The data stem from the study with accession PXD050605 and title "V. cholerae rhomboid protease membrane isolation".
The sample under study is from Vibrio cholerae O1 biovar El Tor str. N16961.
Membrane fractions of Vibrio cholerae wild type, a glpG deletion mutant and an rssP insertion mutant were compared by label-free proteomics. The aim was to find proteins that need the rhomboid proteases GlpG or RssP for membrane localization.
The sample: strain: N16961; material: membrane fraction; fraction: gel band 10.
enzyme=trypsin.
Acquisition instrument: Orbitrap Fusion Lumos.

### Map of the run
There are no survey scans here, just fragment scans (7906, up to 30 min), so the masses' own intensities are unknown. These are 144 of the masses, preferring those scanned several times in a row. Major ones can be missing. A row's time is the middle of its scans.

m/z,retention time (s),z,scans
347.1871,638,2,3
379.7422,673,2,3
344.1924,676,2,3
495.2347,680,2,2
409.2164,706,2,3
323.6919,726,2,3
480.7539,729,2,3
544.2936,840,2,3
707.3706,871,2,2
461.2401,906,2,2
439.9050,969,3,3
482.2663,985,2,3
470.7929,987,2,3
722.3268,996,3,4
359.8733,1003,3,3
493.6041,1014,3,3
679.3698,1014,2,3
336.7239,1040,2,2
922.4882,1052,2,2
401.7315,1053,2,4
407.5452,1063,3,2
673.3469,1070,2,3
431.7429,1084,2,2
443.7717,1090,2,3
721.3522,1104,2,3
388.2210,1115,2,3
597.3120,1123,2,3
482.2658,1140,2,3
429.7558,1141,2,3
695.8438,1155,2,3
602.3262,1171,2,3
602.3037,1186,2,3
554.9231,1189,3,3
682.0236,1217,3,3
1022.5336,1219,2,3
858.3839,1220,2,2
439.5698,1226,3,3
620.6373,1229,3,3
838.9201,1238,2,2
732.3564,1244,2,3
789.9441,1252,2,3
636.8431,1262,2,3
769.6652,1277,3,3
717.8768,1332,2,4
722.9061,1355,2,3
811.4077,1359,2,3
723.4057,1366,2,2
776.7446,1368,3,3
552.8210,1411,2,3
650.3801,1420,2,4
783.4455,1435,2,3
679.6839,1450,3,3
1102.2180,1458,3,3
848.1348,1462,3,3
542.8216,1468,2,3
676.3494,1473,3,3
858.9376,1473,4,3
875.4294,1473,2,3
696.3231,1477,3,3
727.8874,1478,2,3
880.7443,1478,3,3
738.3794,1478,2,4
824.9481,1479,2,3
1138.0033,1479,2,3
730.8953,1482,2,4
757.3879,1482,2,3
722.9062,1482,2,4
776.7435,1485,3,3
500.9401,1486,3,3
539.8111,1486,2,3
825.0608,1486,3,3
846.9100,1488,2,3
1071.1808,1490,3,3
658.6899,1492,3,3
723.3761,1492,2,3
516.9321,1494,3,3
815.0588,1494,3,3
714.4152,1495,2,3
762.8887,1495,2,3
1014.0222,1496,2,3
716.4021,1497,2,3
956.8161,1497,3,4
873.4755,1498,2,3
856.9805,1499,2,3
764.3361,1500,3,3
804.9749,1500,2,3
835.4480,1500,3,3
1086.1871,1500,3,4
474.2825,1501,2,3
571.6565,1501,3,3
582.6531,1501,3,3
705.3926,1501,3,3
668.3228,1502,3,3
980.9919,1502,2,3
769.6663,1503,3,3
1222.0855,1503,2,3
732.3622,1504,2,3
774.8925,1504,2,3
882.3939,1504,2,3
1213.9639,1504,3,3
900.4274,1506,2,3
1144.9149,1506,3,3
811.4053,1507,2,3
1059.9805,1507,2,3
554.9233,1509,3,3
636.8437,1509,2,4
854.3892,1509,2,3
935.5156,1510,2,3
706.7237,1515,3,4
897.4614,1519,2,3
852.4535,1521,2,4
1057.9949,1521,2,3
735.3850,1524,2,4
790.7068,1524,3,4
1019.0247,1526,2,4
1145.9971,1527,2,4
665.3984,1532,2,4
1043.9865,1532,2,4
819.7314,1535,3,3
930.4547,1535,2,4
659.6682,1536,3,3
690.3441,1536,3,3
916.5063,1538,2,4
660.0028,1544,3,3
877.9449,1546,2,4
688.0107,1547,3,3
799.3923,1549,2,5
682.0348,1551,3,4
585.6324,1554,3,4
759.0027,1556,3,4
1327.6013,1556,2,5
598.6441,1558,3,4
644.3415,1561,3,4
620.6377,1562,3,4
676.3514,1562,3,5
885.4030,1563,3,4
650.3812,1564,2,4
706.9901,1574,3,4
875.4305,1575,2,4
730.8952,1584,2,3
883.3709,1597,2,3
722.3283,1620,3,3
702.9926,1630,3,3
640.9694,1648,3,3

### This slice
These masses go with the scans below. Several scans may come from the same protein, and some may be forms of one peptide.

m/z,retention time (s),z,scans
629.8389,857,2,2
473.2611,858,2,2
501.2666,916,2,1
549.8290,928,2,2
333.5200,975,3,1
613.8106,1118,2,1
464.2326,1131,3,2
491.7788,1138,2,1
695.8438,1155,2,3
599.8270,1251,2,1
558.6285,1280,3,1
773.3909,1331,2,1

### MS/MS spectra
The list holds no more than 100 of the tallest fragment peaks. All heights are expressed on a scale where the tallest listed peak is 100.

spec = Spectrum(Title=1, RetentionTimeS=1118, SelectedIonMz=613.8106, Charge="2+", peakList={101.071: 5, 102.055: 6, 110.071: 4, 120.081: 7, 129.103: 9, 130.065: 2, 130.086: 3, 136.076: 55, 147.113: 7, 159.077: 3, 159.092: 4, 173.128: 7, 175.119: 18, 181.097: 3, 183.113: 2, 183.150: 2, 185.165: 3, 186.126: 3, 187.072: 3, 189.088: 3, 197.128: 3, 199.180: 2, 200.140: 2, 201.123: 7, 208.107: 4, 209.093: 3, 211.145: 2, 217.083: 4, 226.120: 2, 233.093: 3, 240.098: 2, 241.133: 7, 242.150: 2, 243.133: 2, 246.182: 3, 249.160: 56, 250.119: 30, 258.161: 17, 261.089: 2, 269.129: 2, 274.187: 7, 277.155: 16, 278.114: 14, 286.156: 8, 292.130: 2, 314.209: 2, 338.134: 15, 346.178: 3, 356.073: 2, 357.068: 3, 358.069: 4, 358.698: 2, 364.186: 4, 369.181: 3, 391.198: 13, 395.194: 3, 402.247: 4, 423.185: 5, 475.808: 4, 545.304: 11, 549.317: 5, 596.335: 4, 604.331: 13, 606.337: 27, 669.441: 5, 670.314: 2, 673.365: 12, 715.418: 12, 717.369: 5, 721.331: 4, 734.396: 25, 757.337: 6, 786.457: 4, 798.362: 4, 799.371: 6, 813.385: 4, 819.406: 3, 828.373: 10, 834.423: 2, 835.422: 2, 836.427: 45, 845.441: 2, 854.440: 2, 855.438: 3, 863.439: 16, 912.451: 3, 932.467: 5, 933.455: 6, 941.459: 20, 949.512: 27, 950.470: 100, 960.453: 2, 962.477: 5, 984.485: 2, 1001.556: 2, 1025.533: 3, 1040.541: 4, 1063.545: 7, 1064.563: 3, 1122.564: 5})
Ranking:
* YLSEQGFQVR (prob. 99%)
Annotated peaks:
- y8, 950.470
- a2, 249.160
- imm. Y, 136.076
- y5, 606.337
- y6, 734.396
- y1, 175.119
- b2, 277.155
- y7, 863.439
- y2, 274.187
- int LS, 201.123
- y9, 1063.545
- int LS-CO, 173.128
- imm. F, 120.081
- imm. E, 102.055
- y6-NH3, 717.369
- y8-H2O, 932.467
- imm. Q, 101.071
- y4, 549.317
- b3, 364.186
- int SE, 217.083
- y3, 402.247
- int SE-CO, 189.088
- b3-H2O, 346.178
- int LS-H2O, 183.113

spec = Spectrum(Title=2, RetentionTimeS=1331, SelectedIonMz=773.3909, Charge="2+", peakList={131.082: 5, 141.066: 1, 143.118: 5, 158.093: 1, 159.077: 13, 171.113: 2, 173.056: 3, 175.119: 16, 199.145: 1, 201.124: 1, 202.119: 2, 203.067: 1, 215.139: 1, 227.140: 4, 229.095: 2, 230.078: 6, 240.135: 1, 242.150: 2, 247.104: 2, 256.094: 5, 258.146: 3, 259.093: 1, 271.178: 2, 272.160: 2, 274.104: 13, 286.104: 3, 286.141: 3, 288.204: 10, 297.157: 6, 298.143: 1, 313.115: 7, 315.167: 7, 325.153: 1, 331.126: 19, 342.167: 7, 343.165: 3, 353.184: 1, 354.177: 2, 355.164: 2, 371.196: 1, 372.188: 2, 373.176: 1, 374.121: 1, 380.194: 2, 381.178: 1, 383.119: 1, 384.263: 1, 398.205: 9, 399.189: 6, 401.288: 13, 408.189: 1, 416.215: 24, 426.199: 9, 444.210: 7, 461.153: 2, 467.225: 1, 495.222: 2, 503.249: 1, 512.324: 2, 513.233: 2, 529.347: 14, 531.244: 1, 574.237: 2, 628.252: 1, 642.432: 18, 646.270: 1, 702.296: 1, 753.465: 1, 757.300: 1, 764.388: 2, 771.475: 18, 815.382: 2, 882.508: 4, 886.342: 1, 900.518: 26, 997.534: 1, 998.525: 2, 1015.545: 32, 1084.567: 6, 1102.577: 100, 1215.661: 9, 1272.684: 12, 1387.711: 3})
Ranking:
* TGDGLSDEELQLLR (prob. 99%)
Annotated peaks:
- y9, 1102.577
- y8, 1015.545
- y7, 900.518
- a5, 416.215
- b4, 331.126
- y5, 642.432
- y6, 771.475
- y1, 175.119
- y4, 529.347
- b3, 274.104
- b2, 159.077
- y3, 401.288
- y11, 1272.684
- y2, 288.204
- y10, 1215.661
- b5-H2O, 426.199
- b4-H2O, 313.115
- b5, 444.210
- int GDG, 230.078
- y9-H2O, 1084.567
- b3-H2O, 256.094
- a2, 131.082
- int GL-CO, 143.118
- y7-H2O, 882.508
- y12, 1387.711
- int GLS, 258.146
- int GDGL, 343.165
- int GD, 173.056
- int DGL, 286.141
- y4-NH3, 512.324
- int GL, 171.113
- b6-H2O, 513.233
- int SDEE, 461.153
- y8-NH3, 998.525
- int LQ, 242.150
- y2-NH3, 271.178
- p-H2O++, 764.388
- int GLS-H2O, 240.135
- a6, 503.249
- int DEE, 374.121
- int ELQ, 371.196
- b7, 646.270
- int DGLS, 373.176
- y6-H2O, 753.465
- int SD, 203.067
- b6, 531.244
- b2-H2O, 141.066
- int LS, 201.124
- y8-H2O, 997.534
- b8-H2O, 757.300
- b9-H2O, 886.342
- y1-NH3, 158.093
- y3-NH3, 384.263
- int EE, 259.093
- int ELQ-H2O, 353.184

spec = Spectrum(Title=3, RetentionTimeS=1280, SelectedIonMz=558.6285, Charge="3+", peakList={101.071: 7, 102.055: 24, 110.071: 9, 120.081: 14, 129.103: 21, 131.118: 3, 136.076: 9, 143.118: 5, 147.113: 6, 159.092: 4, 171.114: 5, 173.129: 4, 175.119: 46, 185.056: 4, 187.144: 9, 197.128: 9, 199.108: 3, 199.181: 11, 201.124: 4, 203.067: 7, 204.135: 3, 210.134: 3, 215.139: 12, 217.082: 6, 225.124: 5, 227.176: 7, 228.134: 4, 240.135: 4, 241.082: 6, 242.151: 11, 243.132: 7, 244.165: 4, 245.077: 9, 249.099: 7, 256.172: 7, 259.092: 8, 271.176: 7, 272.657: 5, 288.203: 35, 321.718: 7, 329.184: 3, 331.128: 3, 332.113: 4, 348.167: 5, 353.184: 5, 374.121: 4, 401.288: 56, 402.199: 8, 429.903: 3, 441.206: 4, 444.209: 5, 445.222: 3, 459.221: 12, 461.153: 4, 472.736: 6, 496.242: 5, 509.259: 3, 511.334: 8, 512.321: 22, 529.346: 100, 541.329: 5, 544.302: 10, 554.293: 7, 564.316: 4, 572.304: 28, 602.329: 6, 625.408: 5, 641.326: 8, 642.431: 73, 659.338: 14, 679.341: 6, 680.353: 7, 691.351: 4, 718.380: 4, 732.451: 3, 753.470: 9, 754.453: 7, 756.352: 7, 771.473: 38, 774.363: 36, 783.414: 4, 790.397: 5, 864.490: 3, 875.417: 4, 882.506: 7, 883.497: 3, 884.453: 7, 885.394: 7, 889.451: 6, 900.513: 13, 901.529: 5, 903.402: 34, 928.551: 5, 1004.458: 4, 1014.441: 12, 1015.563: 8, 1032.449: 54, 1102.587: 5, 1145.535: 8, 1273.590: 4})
Relative to scan 2, the neutral mass is about 128.10 Da heavier. The peaks in common include scan 2's y1, y2, y3, y4, y5, y6 and y7. Moved by the same mass: scan 2's b3 to 402.199 (b4 here), b4 to 459.221 (b5 here), b5 to 572.304 (b6 here), b6 to 659.338 (b7 here), b7 to 774.363 (b8 here).
Ranking:
* KTGDGLSDEELQLLR (prob. 99%)
Annotated peaks:
- y4, 529.346
- y5, 642.431
- y3, 401.288
- b10, 1032.449
- y1, 175.119
- y6, 771.473
- b8, 774.363
- y2, 288.203
- b9, 903.402
- b6, 572.304
- imm. E, 102.055
- y4-NH3, 512.321
- b7, 659.338
- y7, 900.513
- b10-H2O, 1014.441
- int EL-CO, 215.139
- b5, 459.221
- int LQ, 242.151
- int LL-CO, 199.181
- int DE, 245.077
- y6-H2O, 753.470
- y4-H2O, 511.334
- b4, 402.199
- int EE, 259.092
- b11, 1145.535
- b7-H2O, 641.326
- y5++, 321.718
- imm. Q, 101.071
- b6-H2O, 554.293
- int SD, 203.067
- b8-H2O, 756.352
- int LL, 227.176
- y6-NH3, 754.453
- y2-NH3, 271.176
- int EL, 243.132
- y7-H2O, 882.506
- b9-H2O, 885.394
- int DE-CO, 217.082
- int EE-H2O, 241.082
- int EL-H2O, 225.124
- int GL-CO, 143.118
- int GL, 171.114
- y5-NH3, 625.408
- int LS, 201.124
- a10, 1004.458
- int DEE, 374.121
- int SDEE, 461.153
- int LS-CO, 173.129
- b5-H2O, 441.206
- int SD-H2O, 185.056
- b12, 1273.590
- a9, 875.417
- y7-NH3, 883.497
- int TGDG, 331.128

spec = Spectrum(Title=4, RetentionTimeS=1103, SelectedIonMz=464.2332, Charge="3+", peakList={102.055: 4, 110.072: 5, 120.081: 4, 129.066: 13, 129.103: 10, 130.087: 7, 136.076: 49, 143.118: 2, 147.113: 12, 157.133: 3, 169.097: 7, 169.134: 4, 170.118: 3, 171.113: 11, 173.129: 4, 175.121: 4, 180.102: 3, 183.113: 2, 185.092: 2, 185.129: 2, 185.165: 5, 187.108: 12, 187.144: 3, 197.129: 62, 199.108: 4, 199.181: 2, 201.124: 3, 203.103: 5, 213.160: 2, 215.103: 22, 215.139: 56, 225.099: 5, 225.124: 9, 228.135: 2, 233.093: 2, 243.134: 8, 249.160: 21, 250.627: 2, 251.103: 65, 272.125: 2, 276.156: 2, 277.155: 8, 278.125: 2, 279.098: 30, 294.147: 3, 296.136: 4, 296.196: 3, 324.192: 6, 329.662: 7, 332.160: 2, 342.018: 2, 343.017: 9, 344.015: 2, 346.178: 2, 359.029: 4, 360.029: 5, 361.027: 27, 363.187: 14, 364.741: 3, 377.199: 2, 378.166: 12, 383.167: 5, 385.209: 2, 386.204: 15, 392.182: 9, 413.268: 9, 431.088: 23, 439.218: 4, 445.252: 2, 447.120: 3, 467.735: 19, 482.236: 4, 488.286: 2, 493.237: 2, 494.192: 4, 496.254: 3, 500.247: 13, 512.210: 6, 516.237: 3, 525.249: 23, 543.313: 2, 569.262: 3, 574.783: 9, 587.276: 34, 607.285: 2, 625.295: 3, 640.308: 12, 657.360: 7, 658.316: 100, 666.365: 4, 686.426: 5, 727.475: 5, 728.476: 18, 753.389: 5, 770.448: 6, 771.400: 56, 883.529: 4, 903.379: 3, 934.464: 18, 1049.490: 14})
Ranking:
* EIVDYLASHSEK (prob. 99%)
Annotated peaks:
- y6, 658.316
- int DY-CO, 251.103
- a2, 215.139
- y7, 771.400
- imm. Y, 136.076
- y5, 587.276
- int DY, 279.098
- y9++, 525.249
- int VD, 215.103
- int YL-CO, 249.160
- y8++, 467.735
- y8, 934.464
- y7++, 386.204
- y3, 363.187
- y9, 1049.490
- y4, 500.247
- int VDY, 378.166
- int VD-CO, 187.108
- y1, 147.113
- y6-H2O, 640.308
- y1-H2O, 129.103
- int DYL, 392.182
- b2-H2O, 225.124
- y10++, 574.783
- b2, 243.134
- int YL, 277.155
- y1-NH3, 130.087
- y6++, 329.662
- b3-H2O, 324.192
- imm. H, 110.072
- int SH, 225.099
- int IV-CO, 185.165
- int ASHS, 383.167
- y7-H2O, 753.389
- int ASH, 296.136
- a1, 102.055
- b4-H2O, 439.218
- y4-H2O, 482.236
- int LA-CO, 157.133
- y5++, 294.147
- y5-H2O, 569.262
- int LA, 185.129
- y4++, 250.627
- int IV, 213.160
- y2, 276.156
- y7-H2O++, 377.199
- int ASH-H2O, 278.125

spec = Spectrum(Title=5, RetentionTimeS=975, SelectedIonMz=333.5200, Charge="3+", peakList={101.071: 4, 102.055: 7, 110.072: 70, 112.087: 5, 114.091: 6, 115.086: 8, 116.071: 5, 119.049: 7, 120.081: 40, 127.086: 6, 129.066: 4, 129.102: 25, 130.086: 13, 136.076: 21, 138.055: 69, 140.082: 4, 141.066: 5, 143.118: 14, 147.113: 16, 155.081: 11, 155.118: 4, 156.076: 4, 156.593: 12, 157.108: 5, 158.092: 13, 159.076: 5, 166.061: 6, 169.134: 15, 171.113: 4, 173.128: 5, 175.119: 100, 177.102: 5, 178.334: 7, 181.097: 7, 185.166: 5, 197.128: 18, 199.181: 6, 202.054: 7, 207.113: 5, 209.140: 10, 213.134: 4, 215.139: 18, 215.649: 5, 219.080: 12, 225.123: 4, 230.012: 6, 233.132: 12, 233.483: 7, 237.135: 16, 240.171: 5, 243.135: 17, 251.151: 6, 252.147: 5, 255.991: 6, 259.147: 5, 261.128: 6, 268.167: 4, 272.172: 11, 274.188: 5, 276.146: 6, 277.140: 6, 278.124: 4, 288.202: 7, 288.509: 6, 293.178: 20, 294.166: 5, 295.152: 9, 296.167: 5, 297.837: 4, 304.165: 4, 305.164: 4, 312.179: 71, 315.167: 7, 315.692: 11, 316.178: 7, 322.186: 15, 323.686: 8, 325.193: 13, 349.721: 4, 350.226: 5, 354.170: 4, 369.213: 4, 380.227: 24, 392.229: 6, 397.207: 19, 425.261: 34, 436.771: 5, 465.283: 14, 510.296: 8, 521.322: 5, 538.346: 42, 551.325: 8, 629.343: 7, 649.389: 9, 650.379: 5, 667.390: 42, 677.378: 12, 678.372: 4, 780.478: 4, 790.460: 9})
Ranking:
* AM(+15.99)IELLHR (prob. 99%)
Annotated peaks:
- y1, 175.119
- y2, 312.179
- imm. H, 110.072
- y5, 667.390
- y4, 538.346
- y3, 425.261
- b4-CH4SO, 397.207
- y1-NH3, 158.092
- y5-H2O++, 325.193
- b2, 219.080
- y2++, 156.593
- b2-CH4SO, 155.081
- y2-NH3, 295.152
- b5-CH4SO, 510.296
- imm. E, 102.055
- y2-H2O, 294.166
- imm. R-NH3, 112.087
- y4-NH3, 521.322
- y1-H2O, 157.108
- y6, 780.478
- b3-CH4SO, 268.167
- y3++, 213.134
- a3, 304.165

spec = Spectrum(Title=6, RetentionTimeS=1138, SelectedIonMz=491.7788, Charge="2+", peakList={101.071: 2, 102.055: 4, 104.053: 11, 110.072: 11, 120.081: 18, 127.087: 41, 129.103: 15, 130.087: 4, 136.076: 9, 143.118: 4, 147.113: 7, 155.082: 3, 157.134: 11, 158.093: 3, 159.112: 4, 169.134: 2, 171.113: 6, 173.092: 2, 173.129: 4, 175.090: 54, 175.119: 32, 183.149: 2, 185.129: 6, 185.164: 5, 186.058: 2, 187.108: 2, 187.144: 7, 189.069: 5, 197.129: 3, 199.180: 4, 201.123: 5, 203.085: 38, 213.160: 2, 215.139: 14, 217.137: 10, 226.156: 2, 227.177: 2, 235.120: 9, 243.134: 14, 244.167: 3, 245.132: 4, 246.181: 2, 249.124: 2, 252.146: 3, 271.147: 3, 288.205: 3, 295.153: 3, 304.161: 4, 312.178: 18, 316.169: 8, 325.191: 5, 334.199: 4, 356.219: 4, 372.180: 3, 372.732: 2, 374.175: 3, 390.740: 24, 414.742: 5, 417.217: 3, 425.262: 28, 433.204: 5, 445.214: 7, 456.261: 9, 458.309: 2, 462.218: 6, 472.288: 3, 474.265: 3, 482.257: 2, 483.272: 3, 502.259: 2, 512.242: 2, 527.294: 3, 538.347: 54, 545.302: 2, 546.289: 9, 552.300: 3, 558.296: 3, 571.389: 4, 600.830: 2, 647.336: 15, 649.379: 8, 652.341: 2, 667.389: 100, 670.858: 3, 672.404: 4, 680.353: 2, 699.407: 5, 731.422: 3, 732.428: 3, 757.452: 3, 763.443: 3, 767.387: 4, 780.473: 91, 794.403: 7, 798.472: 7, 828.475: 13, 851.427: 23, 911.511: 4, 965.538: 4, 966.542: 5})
Compared with scan 5, this peptide measures about 16.00 Da lighter. Shared peaks include scan 5's y1, y2, y3, y4, y5 and y6. Shifted by that mass: that scan's b2 to 203.085.
Ranking:
* AMIELLHR (prob. 99%)
Annotated peaks:
- y5, 667.389
- y6, 780.473
- a2, 175.090
- y4, 538.347
- b2, 203.085
- y1, 175.119
- y3, 425.262
- y6++, 390.740
- y2, 312.178
- int IE, 243.134
- int IE-CO, 215.139
- imm. M, 104.053
- imm. H, 110.072
- int MI-CO, 217.137
- y7++, 456.261
- b3, 316.169
- y5-H2O, 649.379
- b4, 445.214
- y5-H2O++, 325.191
- int LL-CO, 199.180
- int MI, 245.132
- imm. E, 102.055
- y5++, 334.199
- int IEL, 356.219
- y7, 911.511
- y6-NH3, 763.443
- a4, 417.217
- y2-NH3, 295.153
- b5, 558.296
- y1-NH3, 158.093
- int MIE, 374.175
- int LL, 227.177
Looks chimeric with: LGTPHHPC(+57.02)LAVLR/3 at m/z 490.94, with b2 171.113, y2 288.205, y4 458.309, y5 571.389, y6 731.422, y7 828.475, y8 965.538

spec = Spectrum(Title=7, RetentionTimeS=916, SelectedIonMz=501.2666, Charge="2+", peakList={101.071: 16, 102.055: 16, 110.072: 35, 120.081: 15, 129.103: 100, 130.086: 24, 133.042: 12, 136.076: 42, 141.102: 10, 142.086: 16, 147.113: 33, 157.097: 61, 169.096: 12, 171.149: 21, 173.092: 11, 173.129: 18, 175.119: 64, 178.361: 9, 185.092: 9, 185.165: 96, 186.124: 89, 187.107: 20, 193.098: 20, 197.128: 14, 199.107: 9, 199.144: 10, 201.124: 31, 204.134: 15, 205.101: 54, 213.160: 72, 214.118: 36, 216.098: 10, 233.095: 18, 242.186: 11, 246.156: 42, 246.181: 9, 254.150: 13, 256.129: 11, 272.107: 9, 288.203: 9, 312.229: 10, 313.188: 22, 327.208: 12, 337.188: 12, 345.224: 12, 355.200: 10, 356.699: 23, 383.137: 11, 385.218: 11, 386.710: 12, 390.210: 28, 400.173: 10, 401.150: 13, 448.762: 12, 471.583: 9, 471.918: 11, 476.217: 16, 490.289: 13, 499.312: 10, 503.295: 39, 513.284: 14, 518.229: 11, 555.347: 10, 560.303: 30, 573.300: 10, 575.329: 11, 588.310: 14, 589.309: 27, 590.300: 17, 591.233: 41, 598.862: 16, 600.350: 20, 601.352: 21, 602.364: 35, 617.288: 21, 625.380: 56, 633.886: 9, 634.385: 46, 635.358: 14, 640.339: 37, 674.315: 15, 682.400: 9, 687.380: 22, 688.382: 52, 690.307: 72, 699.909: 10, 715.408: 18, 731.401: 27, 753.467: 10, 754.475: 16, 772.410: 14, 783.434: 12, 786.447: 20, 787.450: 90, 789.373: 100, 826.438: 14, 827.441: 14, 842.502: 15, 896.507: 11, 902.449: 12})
Ranking:
* VLVVDDDAR (prob. 99%)
Annotated peaks:
- y7, 789.373
- a2, 185.165
- b2, 213.160
- y6, 690.307
- y1, 175.119
- y2, 246.156
- y5, 591.233
- y8, 902.449
- b3, 312.229

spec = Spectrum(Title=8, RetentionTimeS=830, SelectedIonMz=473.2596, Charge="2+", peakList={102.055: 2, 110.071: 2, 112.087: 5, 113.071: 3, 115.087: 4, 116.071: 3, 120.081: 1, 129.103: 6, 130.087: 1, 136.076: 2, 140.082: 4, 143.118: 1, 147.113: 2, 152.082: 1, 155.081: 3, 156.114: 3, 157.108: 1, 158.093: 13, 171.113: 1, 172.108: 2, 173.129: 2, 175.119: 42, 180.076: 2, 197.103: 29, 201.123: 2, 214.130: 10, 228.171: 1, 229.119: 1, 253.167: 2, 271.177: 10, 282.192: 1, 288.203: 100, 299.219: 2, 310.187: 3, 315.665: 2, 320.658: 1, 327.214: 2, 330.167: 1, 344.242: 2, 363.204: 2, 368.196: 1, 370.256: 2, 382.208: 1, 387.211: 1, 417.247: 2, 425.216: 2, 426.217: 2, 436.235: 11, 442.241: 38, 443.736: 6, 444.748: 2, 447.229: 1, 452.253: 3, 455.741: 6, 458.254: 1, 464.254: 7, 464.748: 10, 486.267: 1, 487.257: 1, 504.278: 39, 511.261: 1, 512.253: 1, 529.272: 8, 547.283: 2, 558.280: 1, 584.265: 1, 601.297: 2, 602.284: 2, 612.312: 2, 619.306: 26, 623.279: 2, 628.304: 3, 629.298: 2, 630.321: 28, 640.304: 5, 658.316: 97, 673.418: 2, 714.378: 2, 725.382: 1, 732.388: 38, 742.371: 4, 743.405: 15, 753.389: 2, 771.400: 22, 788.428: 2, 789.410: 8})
Ranking:
* GRLDSELR (prob. 99%)
Annotated peaks:
- y2, 288.203
- b6, 658.316
- y1, 175.119
- y4, 504.278
- y6, 732.388
- b4, 442.241
- b2-NH3, 197.103
- a6, 630.321
- y5, 619.306
- b7, 771.400
- a7, 743.405
- y1-NH3, 158.093
- y7-NH3++, 436.235
- b2, 214.130
- y2-NH3, 271.177
- p-NH3++, 464.748
- b5, 529.272
- p-H2O++, 464.254
- imm. R-NH3, 112.087
- b6-H2O, 640.304
- b3-NH3, 310.187
- int LD-CO, 201.123
- b3, 327.214
- y3, 417.247
- y5-NH3, 602.284
- a3, 299.219
- imm. E, 102.055
- y5-H2O, 601.297
- b7-H2O, 753.389
- b4-NH3, 425.216
- y7++, 444.748
- y6-H2O, 714.378
- int SEL, 330.167
- b5-H2O, 511.261
- y1-H2O, 157.108
- int LD, 229.119
- y4-H2O, 486.267
- b6-H2O++, 320.658

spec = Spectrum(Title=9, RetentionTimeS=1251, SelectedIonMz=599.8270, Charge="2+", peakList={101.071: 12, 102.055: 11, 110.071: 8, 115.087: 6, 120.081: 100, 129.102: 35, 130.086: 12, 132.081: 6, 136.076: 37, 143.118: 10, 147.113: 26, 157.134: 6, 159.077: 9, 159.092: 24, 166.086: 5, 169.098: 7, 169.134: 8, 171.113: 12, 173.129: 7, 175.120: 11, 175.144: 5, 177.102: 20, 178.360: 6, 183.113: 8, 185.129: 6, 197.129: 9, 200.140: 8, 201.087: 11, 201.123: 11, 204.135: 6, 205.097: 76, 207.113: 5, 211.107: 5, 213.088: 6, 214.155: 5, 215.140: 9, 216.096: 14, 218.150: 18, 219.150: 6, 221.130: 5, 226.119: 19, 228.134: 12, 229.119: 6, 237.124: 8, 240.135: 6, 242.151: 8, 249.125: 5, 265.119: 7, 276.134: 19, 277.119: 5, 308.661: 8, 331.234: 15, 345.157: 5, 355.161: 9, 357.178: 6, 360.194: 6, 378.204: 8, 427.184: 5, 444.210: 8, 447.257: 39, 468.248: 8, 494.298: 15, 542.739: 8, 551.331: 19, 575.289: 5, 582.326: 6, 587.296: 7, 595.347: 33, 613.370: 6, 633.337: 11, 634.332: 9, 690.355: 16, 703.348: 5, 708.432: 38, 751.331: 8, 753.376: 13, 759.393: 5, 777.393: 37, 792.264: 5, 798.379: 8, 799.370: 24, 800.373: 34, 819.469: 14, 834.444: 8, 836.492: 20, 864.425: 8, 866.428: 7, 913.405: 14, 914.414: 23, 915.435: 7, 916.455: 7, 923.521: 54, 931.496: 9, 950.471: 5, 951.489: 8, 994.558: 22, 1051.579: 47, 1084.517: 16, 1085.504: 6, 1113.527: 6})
Ranking:
* FGASQLTYLAK (prob. 99%)
Annotated peaks:
- imm. F, 120.081
- b2, 205.097
- y8, 923.521
- y10, 1051.579
- y6, 708.432
- imm. Y, 136.076
- y1-H2O, 129.102
- y5, 595.347
- y1, 147.113
- y9, 994.558
- a2, 177.102
- y7, 836.492
- b3, 276.134
- y2, 218.150
- y3, 331.234
- y4, 494.298
- int SQ, 216.096
- y7-NH3, 819.469
- imm. Q, 101.071
- y1-NH3, 130.086
- y2-NH3, 201.123
- int LT-H2O, 197.129
- int AS, 159.077
- int LT, 215.140
- y2-H2O, 200.140
- int TY-CO, 237.124
- int LTY, 378.204
- int QL, 242.151
- int TY, 265.119
- int LA-CO, 157.134
- int LTY-H2O, 360.194
- int LA, 185.129
- b4-H2O, 345.157
- int QL-CO, 214.155

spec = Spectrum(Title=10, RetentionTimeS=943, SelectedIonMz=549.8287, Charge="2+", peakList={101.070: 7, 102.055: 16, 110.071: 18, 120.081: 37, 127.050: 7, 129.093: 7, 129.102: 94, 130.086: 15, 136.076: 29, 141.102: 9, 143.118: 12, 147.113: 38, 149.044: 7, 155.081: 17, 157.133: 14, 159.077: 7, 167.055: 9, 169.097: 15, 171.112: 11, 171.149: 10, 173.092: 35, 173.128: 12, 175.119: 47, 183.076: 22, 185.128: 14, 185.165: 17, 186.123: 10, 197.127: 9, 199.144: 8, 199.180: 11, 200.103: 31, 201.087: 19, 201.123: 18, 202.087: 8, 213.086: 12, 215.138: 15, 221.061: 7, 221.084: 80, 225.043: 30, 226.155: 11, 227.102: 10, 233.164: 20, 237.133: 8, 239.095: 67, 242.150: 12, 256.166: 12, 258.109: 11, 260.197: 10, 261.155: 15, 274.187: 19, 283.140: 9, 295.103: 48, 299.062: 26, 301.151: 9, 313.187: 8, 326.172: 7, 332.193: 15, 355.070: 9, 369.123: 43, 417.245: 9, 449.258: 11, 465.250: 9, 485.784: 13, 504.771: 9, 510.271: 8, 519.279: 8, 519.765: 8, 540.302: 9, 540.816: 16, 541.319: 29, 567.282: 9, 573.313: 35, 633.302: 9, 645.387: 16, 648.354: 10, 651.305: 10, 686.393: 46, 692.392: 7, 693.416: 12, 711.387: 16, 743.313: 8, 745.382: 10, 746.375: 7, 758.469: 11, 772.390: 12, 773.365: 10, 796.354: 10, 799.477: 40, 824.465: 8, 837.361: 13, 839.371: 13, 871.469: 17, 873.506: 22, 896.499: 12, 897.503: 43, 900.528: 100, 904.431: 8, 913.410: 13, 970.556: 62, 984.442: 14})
Ranking:
* KPDITLVAGGK (prob. 90%)
Annotated peaks:
- y1-H2O, 129.102
- y10, 970.556
- y1, 147.113
- p-NH3++, 541.319
- y9, 873.506
- y7, 645.387
- y1-NH3, 130.086
- y4, 332.193
- y3, 261.155
- y10++, 485.784
- b2, 226.155
- y8, 758.469
- y2-H2O, 186.123
- a3, 313.187

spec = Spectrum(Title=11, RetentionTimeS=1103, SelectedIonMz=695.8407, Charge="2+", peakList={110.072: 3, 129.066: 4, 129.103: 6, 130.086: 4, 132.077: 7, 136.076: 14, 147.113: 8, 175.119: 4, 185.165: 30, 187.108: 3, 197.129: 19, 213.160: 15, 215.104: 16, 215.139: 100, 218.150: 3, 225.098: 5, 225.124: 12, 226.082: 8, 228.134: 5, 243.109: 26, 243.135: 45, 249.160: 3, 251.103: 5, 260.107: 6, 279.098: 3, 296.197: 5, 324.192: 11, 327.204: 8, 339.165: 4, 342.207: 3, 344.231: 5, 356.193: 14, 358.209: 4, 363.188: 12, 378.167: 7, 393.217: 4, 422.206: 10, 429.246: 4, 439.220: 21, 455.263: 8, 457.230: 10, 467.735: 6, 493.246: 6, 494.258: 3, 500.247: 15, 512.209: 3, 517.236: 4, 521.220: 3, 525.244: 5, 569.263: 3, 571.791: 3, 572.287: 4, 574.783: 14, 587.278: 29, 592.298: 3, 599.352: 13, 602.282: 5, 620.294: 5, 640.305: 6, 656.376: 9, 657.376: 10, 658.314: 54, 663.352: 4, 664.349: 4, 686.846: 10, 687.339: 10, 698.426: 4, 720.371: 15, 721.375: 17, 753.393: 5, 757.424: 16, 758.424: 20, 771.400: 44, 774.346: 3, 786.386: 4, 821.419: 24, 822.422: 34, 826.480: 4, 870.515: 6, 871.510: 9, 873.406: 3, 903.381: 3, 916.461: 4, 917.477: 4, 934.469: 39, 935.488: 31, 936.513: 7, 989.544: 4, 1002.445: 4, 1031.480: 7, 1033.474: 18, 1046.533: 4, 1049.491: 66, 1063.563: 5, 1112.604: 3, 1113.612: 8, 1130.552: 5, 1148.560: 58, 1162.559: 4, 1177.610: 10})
The same neutral mass as scan 4, in a different charge state and at about the same time. Shared peaks include that scan's y5, y6, y7, y8, y8++, y9, y9++ and y10++.
Ranking:
* EIVDYLASHSEK (prob. 90%)
Annotated peaks:
- a2, 215.139
- y9, 1049.491
- y10, 1148.560
- y6, 658.314
- b2, 243.135
- y7, 771.400
- y8, 934.469
- y5, 587.278
- b4-H2O, 439.220
- int VD, 215.104
- y4, 500.247
- imm. Y, 136.076
- y10++, 574.783
- y3, 363.188
- b2-H2O, 225.124
- b3-H2O, 324.192
- p-NH3++, 687.339
- b4, 457.230
- p-H2O++, 686.846
- y1, 147.113
- int VDY, 378.167
- y9-H2O, 1031.480
- y1-H2O, 129.103
- y6-H2O, 640.305
- y8++, 467.735
- y10-H2O, 1130.552
- y9++, 525.244
- b5-H2O, 602.282
- int DY-CO, 251.103
- int SH, 225.098
- b5, 620.294
- y7-H2O, 753.393
- y8-H2O, 916.461
- y1-NH3, 130.086
- int DY, 279.098
- a5, 592.298
- b3, 342.207
- int VD-CO, 187.108
- y5-H2O, 569.263
- imm. H, 110.072
Looks chimeric with: VINQLTGGLAGM(+15.99)AK/2 at m/z 694.88, with b2 213.160, y2 218.150, b3 327.204, y4 422.206, b4 455.263, y5 493.246, y7 663.352, y8 720.371, y9 821.419

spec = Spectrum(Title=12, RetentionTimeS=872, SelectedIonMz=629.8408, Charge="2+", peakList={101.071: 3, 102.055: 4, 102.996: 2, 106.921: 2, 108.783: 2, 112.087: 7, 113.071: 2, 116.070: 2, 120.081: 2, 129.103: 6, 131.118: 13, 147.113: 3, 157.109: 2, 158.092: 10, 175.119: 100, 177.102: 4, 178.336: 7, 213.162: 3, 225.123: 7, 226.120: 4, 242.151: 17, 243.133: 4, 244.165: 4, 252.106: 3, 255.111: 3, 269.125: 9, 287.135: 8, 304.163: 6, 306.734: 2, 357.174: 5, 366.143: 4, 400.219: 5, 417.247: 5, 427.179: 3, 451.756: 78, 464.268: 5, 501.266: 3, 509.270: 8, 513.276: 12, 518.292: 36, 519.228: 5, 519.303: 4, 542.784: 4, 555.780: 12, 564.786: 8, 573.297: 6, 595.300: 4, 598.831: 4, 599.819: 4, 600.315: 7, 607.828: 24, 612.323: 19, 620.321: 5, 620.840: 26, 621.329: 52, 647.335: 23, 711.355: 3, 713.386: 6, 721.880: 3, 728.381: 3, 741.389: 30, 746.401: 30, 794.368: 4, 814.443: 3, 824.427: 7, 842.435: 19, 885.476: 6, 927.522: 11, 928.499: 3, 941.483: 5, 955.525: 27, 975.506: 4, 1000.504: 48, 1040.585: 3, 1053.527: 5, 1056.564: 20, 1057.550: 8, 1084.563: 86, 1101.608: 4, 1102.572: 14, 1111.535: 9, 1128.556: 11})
Ranking:
* LQDRVETLER (prob. 99%)
Annotated peaks:
- y1, 175.119
- b9, 1084.563
- y7++, 451.756
- p-NH3++, 621.329
- y8-NH3, 1000.504
- y4, 518.292
- b6, 741.389
- y6, 746.401
- b8, 955.525
- p-H2O++, 620.840
- y5, 647.335
- a9, 1056.564
- b7, 842.435
- b2, 242.151
- b4, 513.276
- y9-NH3, 1128.556
- a8, 927.522
- y1-NH3, 158.092
- y9-NH3++, 564.786
- y8++, 509.270
- y2-NH3, 287.135
- b2-NH3, 225.123
- imm. R-NH3, 112.087
- b7-H2O, 824.427
- y7-NH3, 885.476
- y9++, 573.297
- y2, 304.163
- y3-NH3, 400.219
- y3, 417.247
- b3, 357.174
- imm. E, 102.055
- b9++, 542.784
- int LE, 243.133
- a7, 814.443
- imm. Q, 101.071
- y4-NH3, 501.266
- y1-H2O, 157.109

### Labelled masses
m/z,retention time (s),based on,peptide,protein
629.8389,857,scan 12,LQDRVETLER,Phage shock protein B (Q9KRG5)
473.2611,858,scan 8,GRLDSELR,"KRT5 of Homo sapiens (or a close relative), a contaminant"
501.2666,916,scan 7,VLVVDDDAR,DNA-binding dual transcriptional regulator OmpR (Q9KNL8)
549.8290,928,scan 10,KPDITLVAGGK,ftsZ
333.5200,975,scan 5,AM(+15.99)IELLHR,hlyU
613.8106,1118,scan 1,YLSEQGFQVR,DNA-binding dual transcriptional regulator OmpR (Q9KNL8)
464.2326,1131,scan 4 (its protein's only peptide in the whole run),EIVDYLASHSEK,Hemerythrin-like domain-containing protein (Q9KPK9) (rests on one peptide)
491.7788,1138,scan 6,AMIELLHR,hlyU
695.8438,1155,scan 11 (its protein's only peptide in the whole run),EIVDYLASHSEK,Hemerythrin-like domain-containing protein (Q9KPK9) (rests on one peptide)
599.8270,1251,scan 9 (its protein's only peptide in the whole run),FGASQLTYLAK,PilZ domain-containing protein (Q9KQW3) (rests on one peptide)
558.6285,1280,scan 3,KTGDGLSDEELQLLR,Phage shock protein B (Q9KRG5)
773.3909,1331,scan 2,TGDGLSDEELQLLR,Phage shock protein B (Q9KRG5)

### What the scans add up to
- Scans 1 and 7: 2 peptides of DNA-binding dual transcriptional regulator OmpR (VC_2714, Q9KNL8). These scans cover residues 7-15 and 23-32 of its 240 residues.
- Scans 2, 3 and 12: 3 peptides of Phage shock protein B (VC_1677, Q9KRG5). These scans cover residues 31-45 and 54-63 of its 77 residues.